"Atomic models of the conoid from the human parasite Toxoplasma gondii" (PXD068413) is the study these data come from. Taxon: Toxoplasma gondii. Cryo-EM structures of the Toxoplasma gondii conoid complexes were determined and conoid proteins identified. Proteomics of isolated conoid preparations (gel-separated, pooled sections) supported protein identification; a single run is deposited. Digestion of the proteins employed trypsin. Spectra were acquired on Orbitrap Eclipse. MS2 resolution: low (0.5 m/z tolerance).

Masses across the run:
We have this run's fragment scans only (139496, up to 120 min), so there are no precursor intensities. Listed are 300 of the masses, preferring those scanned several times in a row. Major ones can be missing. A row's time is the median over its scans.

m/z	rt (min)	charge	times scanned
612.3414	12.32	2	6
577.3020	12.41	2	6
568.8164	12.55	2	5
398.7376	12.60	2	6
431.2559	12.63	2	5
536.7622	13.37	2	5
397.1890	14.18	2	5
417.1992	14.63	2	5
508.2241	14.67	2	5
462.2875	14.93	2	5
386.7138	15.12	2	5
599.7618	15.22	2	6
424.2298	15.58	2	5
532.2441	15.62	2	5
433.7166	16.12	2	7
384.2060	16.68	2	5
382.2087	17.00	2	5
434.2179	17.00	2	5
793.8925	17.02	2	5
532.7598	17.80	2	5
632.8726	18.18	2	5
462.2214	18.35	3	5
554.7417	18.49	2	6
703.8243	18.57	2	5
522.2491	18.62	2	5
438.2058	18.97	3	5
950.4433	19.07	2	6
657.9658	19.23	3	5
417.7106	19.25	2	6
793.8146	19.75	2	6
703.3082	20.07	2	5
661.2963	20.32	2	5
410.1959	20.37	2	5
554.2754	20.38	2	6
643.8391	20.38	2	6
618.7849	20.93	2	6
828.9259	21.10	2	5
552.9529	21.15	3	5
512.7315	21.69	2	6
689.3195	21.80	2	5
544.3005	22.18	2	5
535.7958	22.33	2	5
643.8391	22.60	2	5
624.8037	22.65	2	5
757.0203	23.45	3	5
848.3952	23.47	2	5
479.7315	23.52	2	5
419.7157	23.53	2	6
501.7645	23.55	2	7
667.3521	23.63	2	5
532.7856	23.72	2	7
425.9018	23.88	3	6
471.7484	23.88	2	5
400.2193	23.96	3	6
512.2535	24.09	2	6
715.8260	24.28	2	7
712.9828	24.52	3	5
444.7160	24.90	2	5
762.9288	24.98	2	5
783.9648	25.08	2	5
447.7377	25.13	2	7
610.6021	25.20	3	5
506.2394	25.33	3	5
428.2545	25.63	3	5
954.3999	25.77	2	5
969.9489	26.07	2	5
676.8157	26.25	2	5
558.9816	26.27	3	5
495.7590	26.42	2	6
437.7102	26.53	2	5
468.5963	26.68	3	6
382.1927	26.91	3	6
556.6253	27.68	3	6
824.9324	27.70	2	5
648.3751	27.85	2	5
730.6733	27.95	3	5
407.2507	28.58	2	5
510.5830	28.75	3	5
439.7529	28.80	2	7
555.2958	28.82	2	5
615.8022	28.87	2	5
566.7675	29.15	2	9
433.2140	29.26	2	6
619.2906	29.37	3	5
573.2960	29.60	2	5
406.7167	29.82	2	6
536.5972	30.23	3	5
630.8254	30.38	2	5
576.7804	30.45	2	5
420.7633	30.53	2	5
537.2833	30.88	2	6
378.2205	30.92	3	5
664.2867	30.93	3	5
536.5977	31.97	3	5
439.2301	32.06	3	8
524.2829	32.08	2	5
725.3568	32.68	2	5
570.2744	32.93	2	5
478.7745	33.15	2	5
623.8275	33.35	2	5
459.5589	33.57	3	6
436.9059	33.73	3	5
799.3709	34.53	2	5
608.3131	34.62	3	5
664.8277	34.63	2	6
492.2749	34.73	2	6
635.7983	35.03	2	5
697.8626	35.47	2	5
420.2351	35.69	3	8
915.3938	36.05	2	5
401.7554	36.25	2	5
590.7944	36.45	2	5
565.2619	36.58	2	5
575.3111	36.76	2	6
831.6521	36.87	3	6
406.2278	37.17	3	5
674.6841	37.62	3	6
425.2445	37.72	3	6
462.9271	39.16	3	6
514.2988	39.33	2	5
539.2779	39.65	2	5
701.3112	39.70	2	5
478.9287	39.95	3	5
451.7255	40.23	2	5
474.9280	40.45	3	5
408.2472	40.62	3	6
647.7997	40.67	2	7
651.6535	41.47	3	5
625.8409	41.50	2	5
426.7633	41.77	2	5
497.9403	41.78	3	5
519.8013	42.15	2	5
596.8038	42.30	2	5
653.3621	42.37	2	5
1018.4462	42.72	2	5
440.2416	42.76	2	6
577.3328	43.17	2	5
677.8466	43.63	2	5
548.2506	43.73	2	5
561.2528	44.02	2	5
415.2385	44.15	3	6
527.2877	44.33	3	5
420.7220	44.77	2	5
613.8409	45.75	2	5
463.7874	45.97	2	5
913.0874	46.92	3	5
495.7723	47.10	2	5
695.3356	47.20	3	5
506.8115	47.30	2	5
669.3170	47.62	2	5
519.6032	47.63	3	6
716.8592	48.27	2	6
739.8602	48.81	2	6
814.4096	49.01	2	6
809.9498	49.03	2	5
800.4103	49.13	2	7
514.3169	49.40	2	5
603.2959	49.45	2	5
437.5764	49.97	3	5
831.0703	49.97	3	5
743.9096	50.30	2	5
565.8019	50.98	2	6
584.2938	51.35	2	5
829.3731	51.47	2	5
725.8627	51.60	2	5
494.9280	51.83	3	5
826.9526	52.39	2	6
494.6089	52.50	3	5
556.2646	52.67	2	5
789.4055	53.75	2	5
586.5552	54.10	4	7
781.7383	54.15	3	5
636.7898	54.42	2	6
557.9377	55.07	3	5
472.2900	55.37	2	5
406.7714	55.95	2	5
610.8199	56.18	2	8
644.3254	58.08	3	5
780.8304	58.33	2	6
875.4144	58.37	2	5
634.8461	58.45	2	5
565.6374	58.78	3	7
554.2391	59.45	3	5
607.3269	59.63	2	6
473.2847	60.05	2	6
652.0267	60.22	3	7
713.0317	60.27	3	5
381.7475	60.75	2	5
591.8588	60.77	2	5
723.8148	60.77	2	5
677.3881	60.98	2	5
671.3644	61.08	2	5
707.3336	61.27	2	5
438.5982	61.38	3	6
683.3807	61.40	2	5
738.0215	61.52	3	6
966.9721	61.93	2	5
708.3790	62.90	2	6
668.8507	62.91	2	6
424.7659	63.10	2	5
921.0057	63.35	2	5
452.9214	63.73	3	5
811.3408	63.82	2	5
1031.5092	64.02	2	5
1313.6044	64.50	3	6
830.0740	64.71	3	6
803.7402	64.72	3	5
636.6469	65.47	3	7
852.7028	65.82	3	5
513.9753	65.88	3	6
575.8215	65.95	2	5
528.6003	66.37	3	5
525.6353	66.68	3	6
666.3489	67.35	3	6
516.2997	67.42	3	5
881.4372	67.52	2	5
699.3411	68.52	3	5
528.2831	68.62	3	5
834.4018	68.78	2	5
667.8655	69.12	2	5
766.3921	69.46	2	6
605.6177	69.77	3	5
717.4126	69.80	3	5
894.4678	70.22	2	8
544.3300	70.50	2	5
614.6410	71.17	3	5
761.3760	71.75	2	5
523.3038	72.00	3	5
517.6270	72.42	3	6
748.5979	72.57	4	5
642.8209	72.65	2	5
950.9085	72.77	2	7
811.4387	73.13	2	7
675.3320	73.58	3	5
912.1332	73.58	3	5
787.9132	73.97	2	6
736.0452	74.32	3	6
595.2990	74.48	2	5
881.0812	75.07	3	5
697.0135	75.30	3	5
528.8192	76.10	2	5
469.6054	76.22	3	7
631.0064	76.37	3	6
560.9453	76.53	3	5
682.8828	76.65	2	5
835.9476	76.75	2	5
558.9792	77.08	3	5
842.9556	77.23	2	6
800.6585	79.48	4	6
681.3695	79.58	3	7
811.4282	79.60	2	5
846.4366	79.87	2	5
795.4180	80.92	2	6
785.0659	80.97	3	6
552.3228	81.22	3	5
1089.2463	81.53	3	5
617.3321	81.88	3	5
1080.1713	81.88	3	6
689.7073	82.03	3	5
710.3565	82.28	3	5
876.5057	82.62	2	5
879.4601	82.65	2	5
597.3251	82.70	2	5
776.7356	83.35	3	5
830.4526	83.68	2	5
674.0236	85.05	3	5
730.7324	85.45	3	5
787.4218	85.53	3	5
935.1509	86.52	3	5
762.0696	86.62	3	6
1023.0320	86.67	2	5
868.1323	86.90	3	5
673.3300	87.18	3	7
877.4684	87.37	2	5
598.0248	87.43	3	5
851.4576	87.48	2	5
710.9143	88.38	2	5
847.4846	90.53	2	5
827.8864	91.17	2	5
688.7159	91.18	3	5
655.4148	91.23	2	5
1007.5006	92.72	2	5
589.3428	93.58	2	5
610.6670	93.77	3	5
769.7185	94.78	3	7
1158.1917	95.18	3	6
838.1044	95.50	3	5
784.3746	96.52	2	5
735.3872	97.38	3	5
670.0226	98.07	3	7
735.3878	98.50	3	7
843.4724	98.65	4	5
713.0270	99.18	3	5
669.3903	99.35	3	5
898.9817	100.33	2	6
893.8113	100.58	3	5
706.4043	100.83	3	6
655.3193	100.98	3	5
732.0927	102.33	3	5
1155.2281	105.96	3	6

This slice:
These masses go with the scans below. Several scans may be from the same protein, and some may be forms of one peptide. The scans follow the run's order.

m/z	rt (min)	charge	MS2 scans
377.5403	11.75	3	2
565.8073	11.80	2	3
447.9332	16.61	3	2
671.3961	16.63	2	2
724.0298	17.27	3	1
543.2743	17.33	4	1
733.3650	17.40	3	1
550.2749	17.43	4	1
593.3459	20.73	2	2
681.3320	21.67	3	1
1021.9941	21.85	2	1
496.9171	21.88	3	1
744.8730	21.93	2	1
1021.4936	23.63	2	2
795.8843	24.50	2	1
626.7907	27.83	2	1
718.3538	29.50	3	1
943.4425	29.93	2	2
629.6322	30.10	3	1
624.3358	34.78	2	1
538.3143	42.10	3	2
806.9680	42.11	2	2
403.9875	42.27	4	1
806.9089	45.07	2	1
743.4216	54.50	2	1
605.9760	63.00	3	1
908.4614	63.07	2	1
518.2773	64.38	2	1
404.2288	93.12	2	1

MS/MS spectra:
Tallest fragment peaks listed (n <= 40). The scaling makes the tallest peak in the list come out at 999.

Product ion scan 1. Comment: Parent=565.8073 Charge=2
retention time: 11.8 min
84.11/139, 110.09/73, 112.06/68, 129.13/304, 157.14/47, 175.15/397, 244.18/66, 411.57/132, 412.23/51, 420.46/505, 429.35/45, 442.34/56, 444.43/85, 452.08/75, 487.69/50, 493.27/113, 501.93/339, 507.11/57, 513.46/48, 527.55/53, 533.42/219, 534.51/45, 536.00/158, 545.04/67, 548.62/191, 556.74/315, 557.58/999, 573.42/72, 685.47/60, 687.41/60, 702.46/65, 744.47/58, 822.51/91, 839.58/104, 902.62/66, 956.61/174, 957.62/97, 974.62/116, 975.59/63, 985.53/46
Call: KYHEELRR (0.99)
Source protein: Microneme protein MIC10 (MIC10, A0A125YLT9)
Fragment ions: 175.15 [y1 +R], 444.43 [y3 +LR], 573.42 [y4 +E], 702.46 [y5 +E], 839.58 [y6 +H], 420.46 [y6++], 501.93 [y7++ +Y], 429.35 [b3 +KYH], 687.41 [b5 +EE], 956.61 [b7 +LR], 157.14 [y1-H2O], 685.47 [y5-NH3], 822.51 [y6-NH3], 411.57 [y6-H2O++], 985.53 [y7-NH3], 412.23 [b3-NH3], 556.74 [parent-H2O++], 110.09 [imm H], 957.62 [b7 13C]

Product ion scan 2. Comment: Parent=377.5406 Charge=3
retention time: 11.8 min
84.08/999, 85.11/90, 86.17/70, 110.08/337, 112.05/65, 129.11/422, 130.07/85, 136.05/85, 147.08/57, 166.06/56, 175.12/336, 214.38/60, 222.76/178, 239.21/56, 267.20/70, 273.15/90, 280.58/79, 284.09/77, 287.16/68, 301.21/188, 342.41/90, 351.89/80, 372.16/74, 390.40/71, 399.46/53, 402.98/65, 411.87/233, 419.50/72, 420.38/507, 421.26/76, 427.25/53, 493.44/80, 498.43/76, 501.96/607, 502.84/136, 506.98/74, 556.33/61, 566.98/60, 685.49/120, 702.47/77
Same neutral mass as scan 1, in a different charge state and at about the same time. The peaks in common include scan 1's y1, y5, y6++ and y7++.
Call: KYHEELRR (0.99)
Source protein: Microneme protein MIC10 (MIC10, A0A125YLT9)
Fragment ions: 175.12 [y1 +R], 166.06 [y2++ +R], 222.76 [y3++ +L], 287.16 [y4++ +E], 702.47 [y5 +E], 351.89 [y5++], 420.38 [y6++ +H], 501.96 [y7++ +Y], 427.25 [y3-NH3], 556.33 [y4-NH3], 110.08 [imm H], 136.05 [imm Y]

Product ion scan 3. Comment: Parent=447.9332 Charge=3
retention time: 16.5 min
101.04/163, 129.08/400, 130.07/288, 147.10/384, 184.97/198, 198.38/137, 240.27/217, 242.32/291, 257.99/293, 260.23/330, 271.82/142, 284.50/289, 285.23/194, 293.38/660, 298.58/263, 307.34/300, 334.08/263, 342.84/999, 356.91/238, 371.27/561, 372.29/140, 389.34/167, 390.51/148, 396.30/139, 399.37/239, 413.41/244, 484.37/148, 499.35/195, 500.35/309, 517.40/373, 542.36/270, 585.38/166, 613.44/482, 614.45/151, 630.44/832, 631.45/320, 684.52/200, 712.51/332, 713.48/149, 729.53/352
Call: RKQEAVIQELK (0.99)
Source protein: Microneme protein MIC10 (MIC10, A0A125YLT9)
Fragment ions: 147.10 [y1 +K], 260.23 [y2 +L], 389.34 [y3 +E], 517.40 [y4 +Q], 630.44 [y5 +I], 729.53 [y6 +V], 285.23 [b2 +RK], 542.36 [b4 +QE], 271.82 [b4++], 613.44 [b5 +A], 712.51 [b6 +V], 356.91 [b6++], 242.32 [y2-H2O], 499.35 [y4-H2O], 500.35 [y4-NH3], 129.08 [y1-H2O or a1], 396.30 [b3-NH3 or y10+++], 413.41 [b3 or b7++], 614.45 [b5 13C], 631.45 [y5 13C], 713.48 [b6 13C]

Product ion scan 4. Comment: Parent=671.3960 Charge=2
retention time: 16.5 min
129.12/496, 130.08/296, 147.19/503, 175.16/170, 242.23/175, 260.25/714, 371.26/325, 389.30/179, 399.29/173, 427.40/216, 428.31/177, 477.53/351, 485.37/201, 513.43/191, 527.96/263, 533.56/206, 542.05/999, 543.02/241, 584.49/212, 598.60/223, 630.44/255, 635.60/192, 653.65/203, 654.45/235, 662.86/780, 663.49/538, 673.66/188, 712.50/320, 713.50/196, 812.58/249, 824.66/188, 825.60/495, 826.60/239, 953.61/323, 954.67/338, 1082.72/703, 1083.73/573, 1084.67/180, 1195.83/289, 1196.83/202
Same neutral mass as scan 3, in a different charge state and at about the same time. The peaks in common include scan 3's b6, y1, y2, y3 and y5.
Call: RKQEAVIQELK (0.98)
Source protein: Microneme protein MIC10 (MIC10, A0A125YLT9)
Fragment ions: 147.19 [y1 +K], 260.25 [y2 +L], 389.30 [y3 +E], 630.44 [y5 +IQ], 712.50 [b6], 825.60 [b7 +I], 953.61 [b8 +Q], 477.53 [b8++], 1082.72 [b9 +E], 542.05 [b9++], 1195.83 [b10 +L], 598.60 [b10++], 242.23 [y2-H2O], 371.26 [y3-H2O], 584.49 [y10-H2O++], 129.12 [a1], 662.86 [parent-H2O++], 826.60 [b7 13C], 1083.73 [b9 13C], 1196.83 [b10 13C]

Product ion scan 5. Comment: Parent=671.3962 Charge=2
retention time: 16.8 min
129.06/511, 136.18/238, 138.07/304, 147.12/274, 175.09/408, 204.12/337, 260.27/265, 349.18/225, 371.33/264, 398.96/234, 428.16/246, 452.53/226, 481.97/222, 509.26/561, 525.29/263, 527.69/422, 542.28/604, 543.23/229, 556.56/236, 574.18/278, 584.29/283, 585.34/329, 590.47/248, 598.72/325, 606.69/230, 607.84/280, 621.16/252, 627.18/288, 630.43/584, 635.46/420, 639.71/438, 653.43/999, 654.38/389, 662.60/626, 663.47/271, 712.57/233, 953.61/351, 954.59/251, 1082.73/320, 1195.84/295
Same neutral mass as scan 3, in a different charge state and at about the same time. The peaks in common include that scan's b4, y1, y2 and y5.
Call: RKQEAVIQELK (0.98)
Source protein: Microneme protein MIC10 (MIC10, A0A125YLT9)
Fragment ions: 147.12 [y1 +K], 260.27 [y2 +L], 630.43 [y5 +IQE], 542.28 [b4], 953.61 [b8], 1082.73 [b9 +E], 1195.84 [b10 +L], 371.33 [y3-H2O], 525.29 [b4-NH3], 129.06 [a1 or y1-H2O], 712.57 [b6 or y6-NH3], 662.60 [parent-H2O++], 543.23 [b4 13C], 954.59 [b8 13C]

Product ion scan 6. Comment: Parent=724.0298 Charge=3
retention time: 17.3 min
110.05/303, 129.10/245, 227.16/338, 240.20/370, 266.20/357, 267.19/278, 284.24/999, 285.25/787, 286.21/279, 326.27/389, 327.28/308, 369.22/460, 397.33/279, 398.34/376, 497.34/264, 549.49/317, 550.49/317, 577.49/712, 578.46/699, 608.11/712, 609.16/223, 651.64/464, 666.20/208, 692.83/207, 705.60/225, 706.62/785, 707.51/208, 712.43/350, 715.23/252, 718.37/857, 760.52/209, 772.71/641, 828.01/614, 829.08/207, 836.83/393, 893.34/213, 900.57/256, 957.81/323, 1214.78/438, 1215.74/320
Call: QQELQNQSPEEVEEAKRK (0.90)
Source protein: Microneme protein MIC10 (MIC10, A0A125YLT9)
Fragment ions: 760.52 [y6], 1214.78 [y10], 608.11 [y10++], 651.64 [y11++ +S], 715.23 [y12++ +Q], 772.71 [y13++ +N], 836.83 [y14++ +Q], 893.34 [y15++ +L], 957.81 [y16++ +E], 705.60 [b12++], 129.10 [y1-H2O or b2++], 718.37 [parent-H2O+++], 1215.74 [y10 13C]

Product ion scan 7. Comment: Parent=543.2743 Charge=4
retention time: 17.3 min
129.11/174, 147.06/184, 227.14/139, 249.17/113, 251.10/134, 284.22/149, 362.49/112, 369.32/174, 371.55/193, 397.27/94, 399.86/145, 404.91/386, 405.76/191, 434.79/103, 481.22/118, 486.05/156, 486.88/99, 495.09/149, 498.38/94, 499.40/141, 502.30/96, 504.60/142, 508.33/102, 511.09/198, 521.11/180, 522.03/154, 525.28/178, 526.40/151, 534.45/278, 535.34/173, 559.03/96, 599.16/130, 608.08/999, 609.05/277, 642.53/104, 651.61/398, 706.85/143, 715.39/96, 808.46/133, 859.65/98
The same neutral mass as scan 6, at another charge and at about the same time. Shared peaks include that scan's y10++, y11++ and y12++.
Call: QQELQNQSPEEVEEAKRK (0.99)
Source protein: Microneme protein MIC10 (MIC10, A0A125YLT9)
Fragment ions: 147.06 [y1 +K], 502.30 [y4 +AKR], 859.65 [y7 +VEE], 608.08 [y10++ +PEE], 651.61 [y11++ +S], 434.79 [y11+++], 715.39 [y12++ +Q], 499.40 [b4], 481.22 [b4-H2O], 129.11 [y1-H2O or b2++]

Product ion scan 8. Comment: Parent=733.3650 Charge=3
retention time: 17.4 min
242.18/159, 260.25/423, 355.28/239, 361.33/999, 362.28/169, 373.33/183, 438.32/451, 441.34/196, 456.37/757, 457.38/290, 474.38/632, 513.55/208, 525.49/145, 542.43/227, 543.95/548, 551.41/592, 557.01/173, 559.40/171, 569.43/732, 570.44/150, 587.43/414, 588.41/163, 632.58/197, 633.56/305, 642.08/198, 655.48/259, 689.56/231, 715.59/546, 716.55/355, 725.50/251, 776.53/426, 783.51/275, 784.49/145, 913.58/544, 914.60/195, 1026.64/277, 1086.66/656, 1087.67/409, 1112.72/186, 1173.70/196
Call: RQQELQNQSPEEVEEAKR (0.90)
Source protein: Microneme protein MIC10 (MIC10, A0A125YLT9)
Fragment ions: 632.58 [y5], 1086.66 [y9], 543.95 [y9++], 1173.70 [y10 +S], 587.43 [y10++], 542.43 [b4], 655.48 [b5 +L], 783.51 [b6 +Q], 513.55 [b8++ +NQ], 1112.72 [b9 +S], 557.01 [b9++], 725.50 [b12-H2O++], 784.49 [b6 13C], 1087.67 [y9 13C]

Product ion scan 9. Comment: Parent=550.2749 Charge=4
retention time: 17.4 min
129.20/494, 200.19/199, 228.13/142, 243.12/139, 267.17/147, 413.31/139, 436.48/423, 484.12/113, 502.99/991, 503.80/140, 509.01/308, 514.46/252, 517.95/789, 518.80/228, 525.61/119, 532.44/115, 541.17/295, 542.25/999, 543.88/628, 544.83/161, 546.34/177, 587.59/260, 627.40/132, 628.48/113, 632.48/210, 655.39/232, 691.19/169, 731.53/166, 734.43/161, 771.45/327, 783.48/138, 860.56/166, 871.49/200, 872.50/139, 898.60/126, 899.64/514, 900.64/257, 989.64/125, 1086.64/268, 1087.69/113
The same neutral mass as scan 8, at another charge and at about the same time. Shared peaks include that scan's b4, b5, b6, y5, y9, y9++ and y10++.
Call: RQQELQNQSPEEVEEAKR (0.99)
Source protein: Microneme protein MIC10 (MIC10, A0A125YLT9)
Fragment ions: 632.48 [y5], 731.53 [y6 +V], 860.56 [y7 +E], 989.64 [y8 +E], 1086.64 [y9 +P], 543.88 [y9++], 587.59 [y10++ +S], 413.31 [b3 +RQQ], 542.25 [b4 +E], 655.39 [b5 +L], 783.48 [b6 +Q], 734.43 [b12++], 267.17 [b2-H2O], 129.20 [a1], 627.40 [a5], 1087.69 [y9 13C]

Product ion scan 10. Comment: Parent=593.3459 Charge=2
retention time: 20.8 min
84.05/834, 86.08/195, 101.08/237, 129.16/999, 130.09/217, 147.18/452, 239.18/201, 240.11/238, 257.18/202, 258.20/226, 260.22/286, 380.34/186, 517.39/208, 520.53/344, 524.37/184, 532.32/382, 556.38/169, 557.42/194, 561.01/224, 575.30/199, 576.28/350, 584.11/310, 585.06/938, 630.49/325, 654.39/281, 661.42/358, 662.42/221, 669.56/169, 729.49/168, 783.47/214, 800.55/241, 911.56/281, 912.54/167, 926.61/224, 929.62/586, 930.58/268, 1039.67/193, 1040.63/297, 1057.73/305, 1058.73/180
Relative to scan 4, the neutral mass is about 156.10 Da lighter. Recurring here: that scan's y1, y2 and y5. Shifted by that mass: that scan's b6 to 556.38 (b5 here), b7 to 669.56 (b6 here), b9 to 926.61 (b8 here), b10 to 1039.67 (b9 here).
Call: KQEAVIQELK (0.99)
Source protein: Microneme protein MIC10 (MIC10, A0A125YLT9)
Fragment ions: 147.18 [y1 +K], 260.22 [y2 +L], 517.39 [y4 +QE], 630.49 [y5 +I], 729.49 [y6 +V], 800.55 [y7 +A], 929.62 [y8 +E], 1057.73 [y9 +Q], 257.18 [b2 +KQ], 556.38 [b5 +EAV], 669.56 [b6 +I], 926.61 [b8 +QE], 1039.67 [b9 +L], 129.16 [y1-H2O], 783.47 [y7-NH3], 911.56 [y8-H2O], 1040.63 [y9-NH3], 239.18 [b2-H2O], 240.11 [b2-NH3], 101.08 [a1], 520.53 [b9++ or y9-H2O++], 584.11 [parent-H2O++], 86.08 [imm L/I], 930.58 [y8 13C], 1058.73 [y9 13C]

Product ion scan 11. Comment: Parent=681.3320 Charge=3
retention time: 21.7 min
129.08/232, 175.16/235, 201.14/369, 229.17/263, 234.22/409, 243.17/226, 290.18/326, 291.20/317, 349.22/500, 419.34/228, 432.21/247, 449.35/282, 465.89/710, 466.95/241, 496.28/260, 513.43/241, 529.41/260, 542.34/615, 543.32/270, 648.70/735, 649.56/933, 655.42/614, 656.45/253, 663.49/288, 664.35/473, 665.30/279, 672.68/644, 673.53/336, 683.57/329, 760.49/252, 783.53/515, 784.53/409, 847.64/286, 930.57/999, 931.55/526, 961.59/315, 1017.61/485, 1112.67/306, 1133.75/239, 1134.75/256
Relative to scan 9, this peptide measures about 156.10 Da lighter. The peaks in common include that scan's b4, b5 and b6. Shifted by that mass, divided by the ion's charge: scan 9's y9 to 930.57 (y8 here), y9++ to 465.89 (y8++ here).
Call: RQQELQNQSPEEVEEAK (0.90)
Source protein: Microneme protein MIC10 (MIC10, A0A125YLT9)
Fragment ions: 930.57 [y8], 465.89 [y8++], 1017.61 [y9 +S], 542.34 [b4], 655.42 [b5 +L], 783.53 [b6 +Q], 449.35 [b7++ +N], 513.43 [b8++ +Q], 1112.67 [b9 +S], 129.08 [a1 or y1-H2O], 543.32 [b4 13C], 656.45 [b5 13C], 931.55 [y8 13C]

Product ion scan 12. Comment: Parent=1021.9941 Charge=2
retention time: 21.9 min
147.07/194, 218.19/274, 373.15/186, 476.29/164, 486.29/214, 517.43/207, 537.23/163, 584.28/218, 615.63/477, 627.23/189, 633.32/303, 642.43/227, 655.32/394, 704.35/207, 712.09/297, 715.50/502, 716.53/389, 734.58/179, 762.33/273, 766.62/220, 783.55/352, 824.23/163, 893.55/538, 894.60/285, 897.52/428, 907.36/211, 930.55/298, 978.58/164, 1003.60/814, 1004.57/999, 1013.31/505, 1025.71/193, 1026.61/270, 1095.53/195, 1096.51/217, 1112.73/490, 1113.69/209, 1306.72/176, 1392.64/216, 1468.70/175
Call: RQQELQNQSPEEVEEAK with an M+1 precursor (0.98)
Source protein: Microneme protein MIC10 (MIC10, A0A125YLT9)
Fragment ions: 147.07 [y1 +K], 218.19 [y2 +A], 476.29 [y4 +EE], 704.35 [y6 +EV], 930.55 [y8 +PE], 655.32 [b5], 783.55 [b6 +Q], 897.52 [b7 +N], 1025.71 [b8 +Q], 1112.73 [b9 +S], 734.58 [b12++ +PEE], 1095.53 [b9-NH3], 1113.69 [b9 13C]

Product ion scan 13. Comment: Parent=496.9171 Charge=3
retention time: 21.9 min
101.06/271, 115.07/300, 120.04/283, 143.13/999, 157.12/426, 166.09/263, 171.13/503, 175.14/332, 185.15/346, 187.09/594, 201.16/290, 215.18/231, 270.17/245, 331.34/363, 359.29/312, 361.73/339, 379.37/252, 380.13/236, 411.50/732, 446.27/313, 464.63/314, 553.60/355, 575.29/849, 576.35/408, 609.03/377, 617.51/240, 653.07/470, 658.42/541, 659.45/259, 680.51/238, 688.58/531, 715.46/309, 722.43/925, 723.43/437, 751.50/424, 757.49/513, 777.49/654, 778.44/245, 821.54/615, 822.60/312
Call: IAAQC[Carbamidomethyl]GHATLGAYR (0.99)
Source protein: peptidyl-tRNA hydrolase (TGME49_211240, A0A125YMW6)
Fragment ions: 175.14 [y1 +R], 680.51 [y6], 751.50 [y7 +A], 553.60 [y10++ +C[Carbamidomethyl]GH], 617.51 [y11++ +Q], 653.07 [y12++ +A], 688.58 [y13++ +A], 185.15 [b2 +IA], 157.12 [a2 or y1-H2O]

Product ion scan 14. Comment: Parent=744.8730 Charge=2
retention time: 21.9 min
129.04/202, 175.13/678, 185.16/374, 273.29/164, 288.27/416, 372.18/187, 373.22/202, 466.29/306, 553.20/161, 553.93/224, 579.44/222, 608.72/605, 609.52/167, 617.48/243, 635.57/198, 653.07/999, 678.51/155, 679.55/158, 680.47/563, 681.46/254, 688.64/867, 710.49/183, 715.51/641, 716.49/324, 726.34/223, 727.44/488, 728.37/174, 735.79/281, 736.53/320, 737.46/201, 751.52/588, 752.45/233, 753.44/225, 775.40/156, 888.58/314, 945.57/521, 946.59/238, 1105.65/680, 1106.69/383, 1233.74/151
Same neutral mass as scan 13, at another charge and at about the same time. Shared peaks include scan 13's b2, y1, y6, y7, y10++, y11++, y12++ and y13++.
Call: IAAQC[Carbamidomethyl]GHATLGAYR (0.99)
Source protein: peptidyl-tRNA hydrolase (TGME49_211240, A0A125YMW6)
Fragment ions: 175.13 [y1 +R], 466.29 [y4 +GAY], 579.44 [y5 +L], 680.47 [y6 +T], 751.52 [y7 +A], 888.58 [y8 +H], 945.57 [y9 +G], 1105.65 [y10 +C[Carbamidomethyl]], 553.20 [y10++], 1233.74 [y11 +Q], 617.48 [y11++], 653.07 [y12++ +A], 688.64 [y13++ +A], 185.16 [b2 +IA], 679.55 [y13-H2O++], 735.79 [parent-H2O++], 681.46 [y6 13C], 752.45 [y7 13C], 946.59 [y9 13C], 1106.69 [y10 13C]

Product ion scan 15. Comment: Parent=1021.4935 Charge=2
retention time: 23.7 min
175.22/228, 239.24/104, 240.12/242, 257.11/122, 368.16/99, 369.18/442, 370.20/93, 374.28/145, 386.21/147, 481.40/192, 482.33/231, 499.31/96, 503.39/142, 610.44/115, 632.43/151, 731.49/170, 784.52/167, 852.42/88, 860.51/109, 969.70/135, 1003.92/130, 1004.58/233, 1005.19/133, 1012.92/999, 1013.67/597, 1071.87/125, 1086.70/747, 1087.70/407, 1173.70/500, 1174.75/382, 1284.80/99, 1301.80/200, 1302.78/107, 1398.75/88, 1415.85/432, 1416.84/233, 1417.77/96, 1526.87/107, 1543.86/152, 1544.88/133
Relative to scan 7, the neutral mass is about 128.10 Da lighter. Recurring here: scan 7's b4. Shifted by that mass: that scan's y4 to 374.28 (y3 here), y7 to 731.49 (y6 here).
Call: QQELQNQSPEEVEEAKR (0.99)
Source protein: Microneme protein MIC10 (MIC10, A0A125YLT9)
Fragment ions: 175.22 [y1 +R], 374.28 [y3 +AK], 503.39 [y4 +E], 632.43 [y5 +E], 731.49 [y6 +V], 860.51 [y7 +E], 1086.70 [y9 +PE], 1173.70 [y10 +S], 1301.80 [y11 +Q], 1415.85 [y12 +N], 1543.86 [y13 +Q], 257.11 [b2 +QQ], 386.21 [b3 +E], 499.31 [b4 +L], 1398.75 [y12-NH3], 1526.87 [y13-NH3], 239.24 [b2-H2O], 240.12 [b2-NH3], 368.16 [b3-H2O], 369.18 [b3-NH3], 481.40 [b4-H2O], 482.33 [b4-NH3], 610.44 [b5-NH3], 852.42 [b7-NH3], 1012.92 [parent-H2O++], 370.20 [b3-NH3 13C], 1087.70 [y9 13C], 1174.75 [y10 13C], 1302.78 [y11 13C], 1416.84 [y12 13C], 1544.88 [y13 13C]

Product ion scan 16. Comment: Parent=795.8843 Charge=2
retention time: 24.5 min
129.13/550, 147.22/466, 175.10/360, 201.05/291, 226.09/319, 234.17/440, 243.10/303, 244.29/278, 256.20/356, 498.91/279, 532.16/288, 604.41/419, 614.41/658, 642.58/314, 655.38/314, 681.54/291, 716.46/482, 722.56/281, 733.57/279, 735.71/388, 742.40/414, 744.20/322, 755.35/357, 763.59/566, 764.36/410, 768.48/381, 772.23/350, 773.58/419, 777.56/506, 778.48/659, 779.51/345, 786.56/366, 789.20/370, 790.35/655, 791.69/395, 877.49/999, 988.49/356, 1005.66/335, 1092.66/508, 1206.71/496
Call: AALENSQSGEDAALSK (0.99)
Source protein: Serine aminopeptidase S33 domain-containing protein (TGME49_257500, S8F0R2)
Fragment ions: 147.22 [y1 +K], 234.17 [y2 +S], 604.41 [y6], 733.57 [y7 +E], 790.35 [y8 +G], 877.49 [y9 +S], 1005.66 [y10 +Q], 1092.66 [y11 +S], 1206.71 [y12 +N], 256.20 [b3 +AAL], 129.13 [y1-H2O]

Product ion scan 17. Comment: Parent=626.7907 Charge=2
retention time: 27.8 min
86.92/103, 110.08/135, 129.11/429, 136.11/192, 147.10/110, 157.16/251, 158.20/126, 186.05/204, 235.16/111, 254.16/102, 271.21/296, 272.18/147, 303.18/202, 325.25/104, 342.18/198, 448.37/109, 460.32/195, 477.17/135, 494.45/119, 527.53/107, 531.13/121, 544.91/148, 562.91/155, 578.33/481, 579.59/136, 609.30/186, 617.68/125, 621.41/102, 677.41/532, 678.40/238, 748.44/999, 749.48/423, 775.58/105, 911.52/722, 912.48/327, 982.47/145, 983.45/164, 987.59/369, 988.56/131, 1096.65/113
Call: GVNAYAVC[Carbamidomethyl]DAGR (0.99)
Source protein: peptidyl-tRNA hydrolase (TGME49_211240, A0A125YMW6)
Fragment ions: 303.18 [y3 +AGR], 578.33 [y5 +C[Carbamidomethyl]D], 677.41 [y6 +V], 748.44 [y7 +A], 911.52 [y8 +Y], 982.47 [y9 +A], 1096.65 [y10 +N], 157.16 [b2 +GV], 271.21 [b3 +N], 342.18 [b4 +A], 254.16 [b3-NH3], 325.25 [b4-NH3], 129.11 [a2], 617.68 [parent-H2O++], 136.11 [imm Y], 678.40 [y6 13C], 749.48 [y7 13C], 912.48 [y8 13C]

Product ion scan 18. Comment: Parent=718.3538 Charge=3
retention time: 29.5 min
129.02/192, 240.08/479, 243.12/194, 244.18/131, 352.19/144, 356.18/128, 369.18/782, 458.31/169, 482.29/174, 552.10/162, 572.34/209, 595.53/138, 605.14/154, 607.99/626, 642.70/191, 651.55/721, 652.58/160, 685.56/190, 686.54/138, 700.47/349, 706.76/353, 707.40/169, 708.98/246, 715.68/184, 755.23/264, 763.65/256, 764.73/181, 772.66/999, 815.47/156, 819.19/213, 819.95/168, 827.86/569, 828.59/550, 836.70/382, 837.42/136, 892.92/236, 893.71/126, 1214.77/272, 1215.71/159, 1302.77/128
Relative to scan 6, the neutral mass is about 17.03 Da lighter. Shared peaks include that scan's y10, y10++, y11++, y12++, y13++, y14++ and y15++.
Call: [Gln->pyro-Glu]-QQELQNQSPEEVEEAKRK (0.90)
Source protein: Microneme protein MIC10 (MIC10, A0A125YLT9)
Fragment ions: 1214.77 [y10], 607.99 [y10++], 651.55 [y11++ +S], 715.68 [y12++ +Q], 772.66 [y13++ +N], 836.70 [y14++ +Q], 892.92 [y15++ +L], 240.08 [b2 +[Gln->pyro-Glu]-QQ], 369.18 [b3 +E], 482.29 [b4 +L], 129.02 [y1-H2O], 763.65 [y13-H2O++], 352.19 [b3-NH3], 707.40 [b6-NH3], 1215.71 [y10 13C]

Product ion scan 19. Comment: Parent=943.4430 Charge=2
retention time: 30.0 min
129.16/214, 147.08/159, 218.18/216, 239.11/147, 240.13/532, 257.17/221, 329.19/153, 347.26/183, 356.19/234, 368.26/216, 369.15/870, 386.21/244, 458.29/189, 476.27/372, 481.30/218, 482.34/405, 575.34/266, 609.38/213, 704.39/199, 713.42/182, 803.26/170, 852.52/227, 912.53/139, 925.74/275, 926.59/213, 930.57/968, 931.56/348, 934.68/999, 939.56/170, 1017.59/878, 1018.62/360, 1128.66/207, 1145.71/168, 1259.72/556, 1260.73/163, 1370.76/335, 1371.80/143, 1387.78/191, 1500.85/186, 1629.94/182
Compared with scan 15, this peptide measures about 156.10 Da lighter. Recurring here: that scan's b2 and b3. Moved by the same mass: scan 15's y3 to 218.18 (y2 here), y4 to 347.26 (y3 here), y5 to 476.27 (y4 here), y6 to 575.34 (y5 here), y7 to 704.39 (y6 here).
Call: QQELQNQSPEEVEEAK (0.99)
Source protein: Microneme protein MIC10 (MIC10, A0A125YLT9)
Fragment ions: 147.08 [y1 +K], 218.18 [y2 +A], 347.26 [y3 +E], 476.27 [y4 +E], 575.34 [y5 +V], 704.39 [y6 +E], 930.57 [y8 +PE], 1017.59 [y9 +S], 1145.71 [y10 +Q], 1259.72 [y11 +N], 1387.78 [y12 +Q], 1500.85 [y13 +L], 1629.94 [y14 +E], 257.17 [b2 +QQ], 386.21 [b3 +E], 129.16 [y1-H2O], 329.19 [y3-H2O], 458.29 [y4-H2O], 912.53 [y8-H2O], 239.11 [b2-H2O], 240.13 [b2-NH3], 368.26 [b3-H2O], 369.15 [b3-NH3], 481.30 [b4-H2O], 482.34 [b4-NH3], 609.38 [b5-H2O], 852.52 [b7-NH3], 713.42 [a6], 934.68 [parent-H2O++], 931.56 [y8 13C], 1018.62 [y9 13C], 1260.73 [y11 13C]

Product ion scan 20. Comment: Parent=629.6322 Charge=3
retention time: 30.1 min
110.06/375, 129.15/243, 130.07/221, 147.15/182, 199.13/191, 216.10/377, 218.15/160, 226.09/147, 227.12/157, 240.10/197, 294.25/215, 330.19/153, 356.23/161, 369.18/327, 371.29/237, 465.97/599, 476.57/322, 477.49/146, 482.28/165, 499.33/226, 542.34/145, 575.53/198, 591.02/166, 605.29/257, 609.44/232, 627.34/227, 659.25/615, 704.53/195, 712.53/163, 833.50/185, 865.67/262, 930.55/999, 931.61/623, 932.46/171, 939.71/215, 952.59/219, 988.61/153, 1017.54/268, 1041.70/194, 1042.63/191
Call: QQELQNQSPEEVEEAK with an M+1 precursor (0.99)
Source protein: Microneme protein MIC10 (MIC10, A0A125YLT9)
Fragment ions: 147.15 [y1 +K], 218.15 [y2 +A], 110.06 [y2++], 476.57 [y4 +EE], 575.53 [y5 +V], 704.53 [y6 +E], 833.50 [y7 +E], 930.55 [y8 +P], 465.97 [y8++], 1017.54 [y9 +S], 499.33 [b4], 627.34 [b5 +Q], 330.19 [y3-NH3], 240.10 [b2-NH3], 369.18 [b3-NH3], 482.28 [b4-NH3], 609.44 [b5-H2O], 129.15 [y1-H2O or b2++], 931.61 [y8 13C]

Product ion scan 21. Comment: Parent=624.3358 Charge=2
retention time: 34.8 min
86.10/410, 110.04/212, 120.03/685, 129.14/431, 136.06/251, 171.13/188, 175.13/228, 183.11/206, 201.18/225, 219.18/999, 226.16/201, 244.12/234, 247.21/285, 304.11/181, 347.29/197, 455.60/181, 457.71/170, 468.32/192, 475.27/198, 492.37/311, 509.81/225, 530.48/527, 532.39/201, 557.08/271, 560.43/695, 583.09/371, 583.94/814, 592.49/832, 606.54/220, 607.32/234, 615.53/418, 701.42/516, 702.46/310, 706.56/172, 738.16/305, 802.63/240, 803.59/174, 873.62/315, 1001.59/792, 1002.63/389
Call: FVGAATPEQISK (0.99)
Source protein: Zinc finger, C3HC4 type (RING finger) domain-containing protein (TGME49_236640, A0A125YLL2)
Fragment ions: 347.29 [y3 +ISK], 475.27 [y4 +Q], 701.42 [y6 +PE], 802.63 [y7 +T], 873.62 [y8 +A], 1001.59 [y10 +GA], 247.21 [b2 +FV], 304.11 [b3 +G], 129.14 [y1-H2O], 219.18 [a2], 615.53 [parent-H2O++], 86.10 [imm L/I], 702.46 [y6 13C], 1002.63 [y10 13C]

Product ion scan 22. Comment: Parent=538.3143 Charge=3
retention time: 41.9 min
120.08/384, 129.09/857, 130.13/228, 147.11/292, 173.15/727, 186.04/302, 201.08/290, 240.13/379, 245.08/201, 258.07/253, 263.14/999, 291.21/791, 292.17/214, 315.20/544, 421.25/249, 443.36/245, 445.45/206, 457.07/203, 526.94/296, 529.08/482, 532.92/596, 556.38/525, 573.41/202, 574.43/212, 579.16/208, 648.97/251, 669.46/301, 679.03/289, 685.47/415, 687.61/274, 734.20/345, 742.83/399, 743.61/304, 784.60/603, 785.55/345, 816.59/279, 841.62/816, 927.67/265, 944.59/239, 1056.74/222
Relative to scan 10, the neutral mass is about 427.24 Da heavier. Recurring here: that scan's b5, b6 and y1. Moved by the same mass: scan 10's y2 to 687.61 (y6 here), y4 to 944.59 (y8 here).
Call: KQEAVIQELKEVAK (0.99)
Source protein: Microneme protein MIC10 (MIC10, A0A125YLT9)
Fragment ions: 147.11 [y1 +K], 574.43 [y5], 687.61 [y6 +L], 816.59 [y7 +E], 944.59 [y8 +Q], 579.16 [y10++ +VI], 679.03 [y12++ +EA], 742.83 [y13++ +Q], 556.38 [b5], 669.46 [b6 +I], 648.97 [b11++], 734.20 [b13++ +VA], 201.08 [y2-NH3], 129.09 [b2++ or y1-H2O]

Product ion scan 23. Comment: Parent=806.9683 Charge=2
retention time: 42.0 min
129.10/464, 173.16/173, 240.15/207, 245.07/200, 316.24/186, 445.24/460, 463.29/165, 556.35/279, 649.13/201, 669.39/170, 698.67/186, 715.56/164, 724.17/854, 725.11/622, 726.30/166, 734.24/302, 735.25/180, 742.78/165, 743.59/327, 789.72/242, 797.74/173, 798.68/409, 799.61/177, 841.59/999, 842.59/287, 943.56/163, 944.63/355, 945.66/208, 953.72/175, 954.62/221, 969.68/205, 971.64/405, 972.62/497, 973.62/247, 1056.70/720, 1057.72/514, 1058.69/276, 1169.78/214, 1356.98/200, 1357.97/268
The same neutral mass as scan 22, at another charge and at about the same time. The peaks in common include scan 22's b5, b6, b11++ and y8.
Call: KQEAVIQELKEVAK (0.98)
Source protein: Microneme protein MIC10 (MIC10, A0A125YLT9)
Fragment ions: 944.63 [y8], 1057.72 [y9 +I], 1356.98 [y12 +EAV], 556.35 [b5], 669.39 [b6 +I], 649.13 [b11++], 698.67 [b12++ +V], 129.10 [y1-H2O], 240.15 [b2-NH3], 734.24 [b13++ or y13-H2O++], 945.66 [y8 13C], 1058.69 [y9 13C]

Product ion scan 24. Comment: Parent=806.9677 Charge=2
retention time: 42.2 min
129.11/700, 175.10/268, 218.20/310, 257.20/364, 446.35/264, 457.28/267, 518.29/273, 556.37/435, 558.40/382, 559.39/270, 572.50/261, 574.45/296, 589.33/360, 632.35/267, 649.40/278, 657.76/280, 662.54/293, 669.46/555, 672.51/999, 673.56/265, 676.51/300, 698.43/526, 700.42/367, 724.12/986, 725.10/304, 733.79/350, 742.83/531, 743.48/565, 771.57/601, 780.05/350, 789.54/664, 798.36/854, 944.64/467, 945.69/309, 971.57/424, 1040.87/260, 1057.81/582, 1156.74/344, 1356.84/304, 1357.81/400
The same neutral mass as scan 22, at another charge and at about the same time. Recurring here: scan 22's b5, b6, y5, y8 and y13++.
Call: KQEAVIQELKEVAK (0.99)
Source protein: Microneme protein MIC10 (MIC10, A0A125YLT9)
Fragment ions: 218.20 [y2 +AK], 446.35 [y4 +EV], 574.45 [y5 +K], 944.64 [y8 +QEL], 1057.81 [y9 +I], 1156.74 [y10 +V], 1356.84 [y12 +EA], 742.83 [y13++ +Q], 257.20 [b2 +KQ], 457.28 [b4 +EA], 556.37 [b5 +V], 669.46 [b6 +I], 698.43 [b12++], 129.11 [y1-H2O], 798.36 [parent-H2O++], 945.69 [y8 13C]

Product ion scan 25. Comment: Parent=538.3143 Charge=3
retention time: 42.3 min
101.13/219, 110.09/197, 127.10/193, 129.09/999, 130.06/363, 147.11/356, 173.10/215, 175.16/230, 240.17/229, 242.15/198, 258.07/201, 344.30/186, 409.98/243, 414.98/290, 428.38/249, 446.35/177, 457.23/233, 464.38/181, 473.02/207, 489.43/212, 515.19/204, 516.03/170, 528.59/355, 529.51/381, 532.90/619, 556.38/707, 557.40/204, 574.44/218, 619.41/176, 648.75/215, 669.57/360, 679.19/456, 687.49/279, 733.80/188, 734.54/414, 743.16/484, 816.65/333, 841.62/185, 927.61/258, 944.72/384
The same precursor as scan 22 and at about the same time. Shared peaks include scan 22's b11++, y1, y5, y6, y7, y8, y12++ and y13++.
Call: KQEAVIQELKEVAK (0.99)
Source protein: Microneme protein MIC10 (MIC10, A0A125YLT9)
Fragment ions: 147.11 [y1 +K], 446.35 [y4 +EVA], 574.44 [y5 +K], 687.49 [y6 +L], 344.30 [y6++], 816.65 [y7 +E], 944.72 [y8 +Q], 473.02 [y8++], 529.51 [y9++ +I], 679.19 [y12++ +EAV], 743.16 [y13++ +Q], 457.23 [b4], 556.38 [b5 +V], 669.57 [b6 +I], 648.75 [b11++], 428.38 [y4-H2O], 927.61 [y8-NH3], 240.17 [b2-NH3], 101.13 [a1], 129.09 [y1-H2O or b2++], 733.80 [b13++ or y13-H2O++], 557.40 [b5 13C]

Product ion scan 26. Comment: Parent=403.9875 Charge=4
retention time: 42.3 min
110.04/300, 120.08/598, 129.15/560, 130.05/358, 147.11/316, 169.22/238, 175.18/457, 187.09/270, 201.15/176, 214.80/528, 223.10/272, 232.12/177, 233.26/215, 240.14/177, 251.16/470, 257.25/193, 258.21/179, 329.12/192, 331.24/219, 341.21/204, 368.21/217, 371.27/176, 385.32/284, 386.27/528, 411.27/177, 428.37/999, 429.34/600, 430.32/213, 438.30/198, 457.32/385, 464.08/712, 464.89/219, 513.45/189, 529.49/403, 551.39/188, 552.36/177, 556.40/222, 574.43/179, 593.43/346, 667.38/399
Same neutral mass as scan 24, at another charge and at about the same time. The peaks in common include scan 24's b2, b4, b5 and y5.
Call: KQEAVIQELKEVAK (0.99)
Source protein: Microneme protein MIC10 (MIC10, A0A125YLT9)
Fragment ions: 147.11 [y1 +K], 574.43 [y5], 529.49 [y9++], 257.25 [b2 +KQ], 386.27 [b3 +E], 457.32 [b4 +A], 556.40 [b5 +V], 464.08 [b8++ +IQE], 201.15 [y2-NH3], 240.14 [b2-NH3], 368.21 [b3-H2O], 129.15 [b2++ or y1-H2O]

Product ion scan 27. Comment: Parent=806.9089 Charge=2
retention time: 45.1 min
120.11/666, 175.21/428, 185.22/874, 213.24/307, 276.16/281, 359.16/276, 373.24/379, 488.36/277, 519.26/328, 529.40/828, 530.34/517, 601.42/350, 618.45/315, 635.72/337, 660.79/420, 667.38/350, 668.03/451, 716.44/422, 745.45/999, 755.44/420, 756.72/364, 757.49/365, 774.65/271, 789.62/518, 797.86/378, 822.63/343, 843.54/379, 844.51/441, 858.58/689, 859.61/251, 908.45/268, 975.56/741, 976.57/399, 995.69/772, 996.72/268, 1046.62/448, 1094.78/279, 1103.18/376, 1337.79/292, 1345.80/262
Call: FQQDVHLGSLDRPT (0.99)
Source protein: ER membrane protein complex subunit 3 (TGME49_230100, A0A125YFK0)
Fragment ions: 488.36 [y4], 601.42 [y5 +L], 745.45 [y7 +GS], 858.58 [y8 +L], 995.69 [y9 +H], 1094.78 [y10 +V], 1337.79 [y12 +QD], 276.16 [b2 +FQ], 519.26 [b4 +QD], 618.45 [b5 +V], 755.44 [b6 +H], 908.45 [b8-NH3], 373.24 [y3 or y7++], 797.86 [parent-H2O++], 859.61 [y8 13C], 996.72 [y9 13C]

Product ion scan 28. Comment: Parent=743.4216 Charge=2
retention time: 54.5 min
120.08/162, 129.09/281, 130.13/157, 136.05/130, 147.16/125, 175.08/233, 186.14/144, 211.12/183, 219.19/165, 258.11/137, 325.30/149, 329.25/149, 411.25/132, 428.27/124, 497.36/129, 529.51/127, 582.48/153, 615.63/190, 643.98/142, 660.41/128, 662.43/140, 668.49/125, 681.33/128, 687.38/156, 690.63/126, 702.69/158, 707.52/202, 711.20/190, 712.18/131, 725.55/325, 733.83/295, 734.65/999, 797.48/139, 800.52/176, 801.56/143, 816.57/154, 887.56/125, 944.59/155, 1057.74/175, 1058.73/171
Call: QEAVIQELKEVAK with an M+1 precursor (0.99)
Source protein: Microneme protein MIC10 (MIC10, A0A125YLT9)
Fragment ions: 147.16 [y1 +K], 687.38 [y6], 816.57 [y7 +E], 944.59 [y8 +Q], 1057.74 [y9 +I], 529.51 [y9++], 258.11 [b2 +QE], 329.25 [b3 +A], 428.27 [b4 +V], 129.09 [y1-H2O], 411.25 [b4-NH3], 733.83 [parent-H2O++]

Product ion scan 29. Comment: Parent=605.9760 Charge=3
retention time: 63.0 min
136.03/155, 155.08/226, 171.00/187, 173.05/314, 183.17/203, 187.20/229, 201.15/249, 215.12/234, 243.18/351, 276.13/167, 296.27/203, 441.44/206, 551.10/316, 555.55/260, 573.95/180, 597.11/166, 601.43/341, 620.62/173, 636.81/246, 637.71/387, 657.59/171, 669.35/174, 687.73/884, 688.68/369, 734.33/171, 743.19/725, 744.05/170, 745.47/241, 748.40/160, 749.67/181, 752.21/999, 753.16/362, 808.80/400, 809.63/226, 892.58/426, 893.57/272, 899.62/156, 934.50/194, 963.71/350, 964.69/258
Call: EALETATHAFALEGVEK (0.99)
Source protein: ER membrane protein complex subunit 3 (TGME49_230100, A0A125YFK0)
Fragment ions: 276.13 [y2 +EK], 745.47 [y7], 892.58 [y8 +F], 963.71 [y9 +A], 551.10 [y10++ +H], 601.43 [y11++ +T], 636.81 [y12++ +A], 687.73 [y13++ +T], 752.21 [y14++ +E], 808.80 [y15++ +L], 201.15 [b2 +EA], 183.17 [b2-H2O], 296.27 [b3-H2O], 173.05 [a2], 893.57 [y8 13C], 964.69 [y9 13C]

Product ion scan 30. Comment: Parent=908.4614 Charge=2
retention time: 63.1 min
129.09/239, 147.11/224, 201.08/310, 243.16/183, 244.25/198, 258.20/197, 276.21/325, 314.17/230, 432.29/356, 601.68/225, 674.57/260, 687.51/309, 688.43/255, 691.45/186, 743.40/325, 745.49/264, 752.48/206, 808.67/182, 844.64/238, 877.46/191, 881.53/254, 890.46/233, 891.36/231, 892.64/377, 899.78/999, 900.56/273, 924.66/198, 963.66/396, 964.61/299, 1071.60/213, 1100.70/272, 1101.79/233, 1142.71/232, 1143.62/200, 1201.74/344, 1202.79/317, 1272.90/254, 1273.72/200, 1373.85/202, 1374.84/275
Same neutral mass as scan 29, in a different charge state and at about the same time. Shared peaks include that scan's b2, y2, y7, y8, y9, y11++, y13++ and y15++.
Call: EALETATHAFALEGVEK (0.99)
Source protein: ER membrane protein complex subunit 3 (TGME49_230100, A0A125YFK0)
Fragment ions: 147.11 [y1 +K], 276.21 [y2 +E], 432.29 [y4 +GV], 674.57 [y6 +LE], 745.49 [y7 +A], 892.64 [y8 +F], 963.66 [y9 +A], 1100.70 [y10 +H], 1201.74 [y11 +T], 601.68 [y11++], 1272.90 [y12 +A], 1373.85 [y13 +T], 687.51 [y13++], 808.67 [y15++ +LE], 201.08 [b2 +EA], 314.17 [b3 +L], 924.66 [b9], 1071.60 [b10 +F], 1142.71 [b11 +A], 258.20 [y2-H2O], 899.78 [parent-H2O++], 964.61 [y9 13C], 1101.79 [y10 13C], 1143.62 [b11 13C], 1202.79 [y11 13C], 1273.72 [y12 13C]

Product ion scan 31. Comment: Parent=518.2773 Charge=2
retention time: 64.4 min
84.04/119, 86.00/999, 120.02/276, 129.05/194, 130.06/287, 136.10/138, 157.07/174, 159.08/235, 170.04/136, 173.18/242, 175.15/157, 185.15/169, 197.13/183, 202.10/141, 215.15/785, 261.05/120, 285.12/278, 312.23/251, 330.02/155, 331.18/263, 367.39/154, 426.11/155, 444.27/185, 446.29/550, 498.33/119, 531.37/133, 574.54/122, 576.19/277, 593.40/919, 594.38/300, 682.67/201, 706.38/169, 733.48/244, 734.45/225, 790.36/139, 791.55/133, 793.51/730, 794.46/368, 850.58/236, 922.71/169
Call: unidentified

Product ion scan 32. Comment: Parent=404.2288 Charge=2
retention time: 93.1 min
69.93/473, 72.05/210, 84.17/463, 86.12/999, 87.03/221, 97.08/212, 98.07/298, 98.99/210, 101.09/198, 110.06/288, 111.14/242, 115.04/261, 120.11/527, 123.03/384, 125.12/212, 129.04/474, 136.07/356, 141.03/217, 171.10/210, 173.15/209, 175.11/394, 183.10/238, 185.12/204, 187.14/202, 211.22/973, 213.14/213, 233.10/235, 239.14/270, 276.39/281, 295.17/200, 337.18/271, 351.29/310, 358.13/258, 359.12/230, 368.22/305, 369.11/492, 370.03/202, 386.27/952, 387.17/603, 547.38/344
Call: no confident match

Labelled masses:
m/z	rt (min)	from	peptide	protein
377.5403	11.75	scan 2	KYHEELRR	MIC10
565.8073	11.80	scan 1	KYHEELRR	MIC10
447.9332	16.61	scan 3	RKQEAVIQELK	MIC10
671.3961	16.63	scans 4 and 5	RKQEAVIQELK	MIC10
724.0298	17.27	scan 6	QQELQNQSPEEVEEAKRK	MIC10
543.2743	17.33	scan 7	QQELQNQSPEEVEEAKRK	MIC10
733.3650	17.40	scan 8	RQQELQNQSPEEVEEAKR	MIC10
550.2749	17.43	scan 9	RQQELQNQSPEEVEEAKR	MIC10
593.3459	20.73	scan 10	KQEAVIQELK	MIC10
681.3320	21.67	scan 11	RQQELQNQSPEEVEEAK	MIC10
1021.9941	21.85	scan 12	RQQELQNQSPEEVEEAK with an M+1 precursor	MIC10
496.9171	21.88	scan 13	IAAQC[Carbamidomethyl]GHATLGAYR	peptidyl-tRNA hydrolase (A0A125YMW6)
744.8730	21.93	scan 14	IAAQC[Carbamidomethyl]GHATLGAYR	peptidyl-tRNA hydrolase (A0A125YMW6)
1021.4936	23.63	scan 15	QQELQNQSPEEVEEAKR	MIC10
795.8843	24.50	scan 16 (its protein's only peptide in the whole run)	AALENSQSGEDAALSK	Serine aminopeptidase S33 domain-containing protein (S8F0R2) (rests on one peptide)
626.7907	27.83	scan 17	GVNAYAVC[Carbamidomethyl]DAGR	peptidyl-tRNA hydrolase (A0A125YMW6)
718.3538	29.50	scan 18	[Gln->pyro-Glu]-QQELQNQSPEEVEEAKRK	MIC10
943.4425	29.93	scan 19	QQELQNQSPEEVEEAK	MIC10
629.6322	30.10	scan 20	QQELQNQSPEEVEEAK with an M+1 precursor	MIC10
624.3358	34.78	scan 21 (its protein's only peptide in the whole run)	FVGAATPEQISK	Zinc finger, C3HC4 type (RING finger) domain-containing protein (A0A125YLL2) (rests on one peptide)
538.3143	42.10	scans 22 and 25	KQEAVIQELKEVAK	MIC10
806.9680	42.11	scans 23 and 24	KQEAVIQELKEVAK	MIC10
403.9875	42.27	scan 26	KQEAVIQELKEVAK	MIC10
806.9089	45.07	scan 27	FQQDVHLGSLDRPT	ER membrane protein complex subunit 3 (A0A125YFK0)
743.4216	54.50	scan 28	QEAVIQELKEVAK with an M+1 precursor	MIC10
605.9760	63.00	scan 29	EALETATHAFALEGVEK	ER membrane protein complex subunit 3 (A0A125YFK0)
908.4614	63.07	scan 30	EALETATHAFALEGVEK	ER membrane protein complex subunit 3 (A0A125YFK0)
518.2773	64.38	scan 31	unlabelled	-
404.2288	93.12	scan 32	unlabelled	-

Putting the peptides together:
- Scans 1, 2, 3, 4, 5, 6, 7, 8, 9, 10, 11, 12, 15, 18, 19, 20, 22, 23, 24, 25, 26 and 28: 10 peptides of Microneme protein MIC10 (MIC10, A0A125YLT9). These scans cover residues 73-98 and 108-122 of its 198 residues.
- Scans 13, 14 and 17: 2 peptides of peptidyl-tRNA hydrolase (TGME49_211240, A0A125YMW6). These scans cover residues 98-111 and 153-164 of its 195 residues.
- Scans 27, 29 and 30: 2 peptides of ER membrane protein complex subunit 3 (TGME49_230100, A0A125YFK0). These scans cover residues 251-267 and 273-286 of its 286 residues.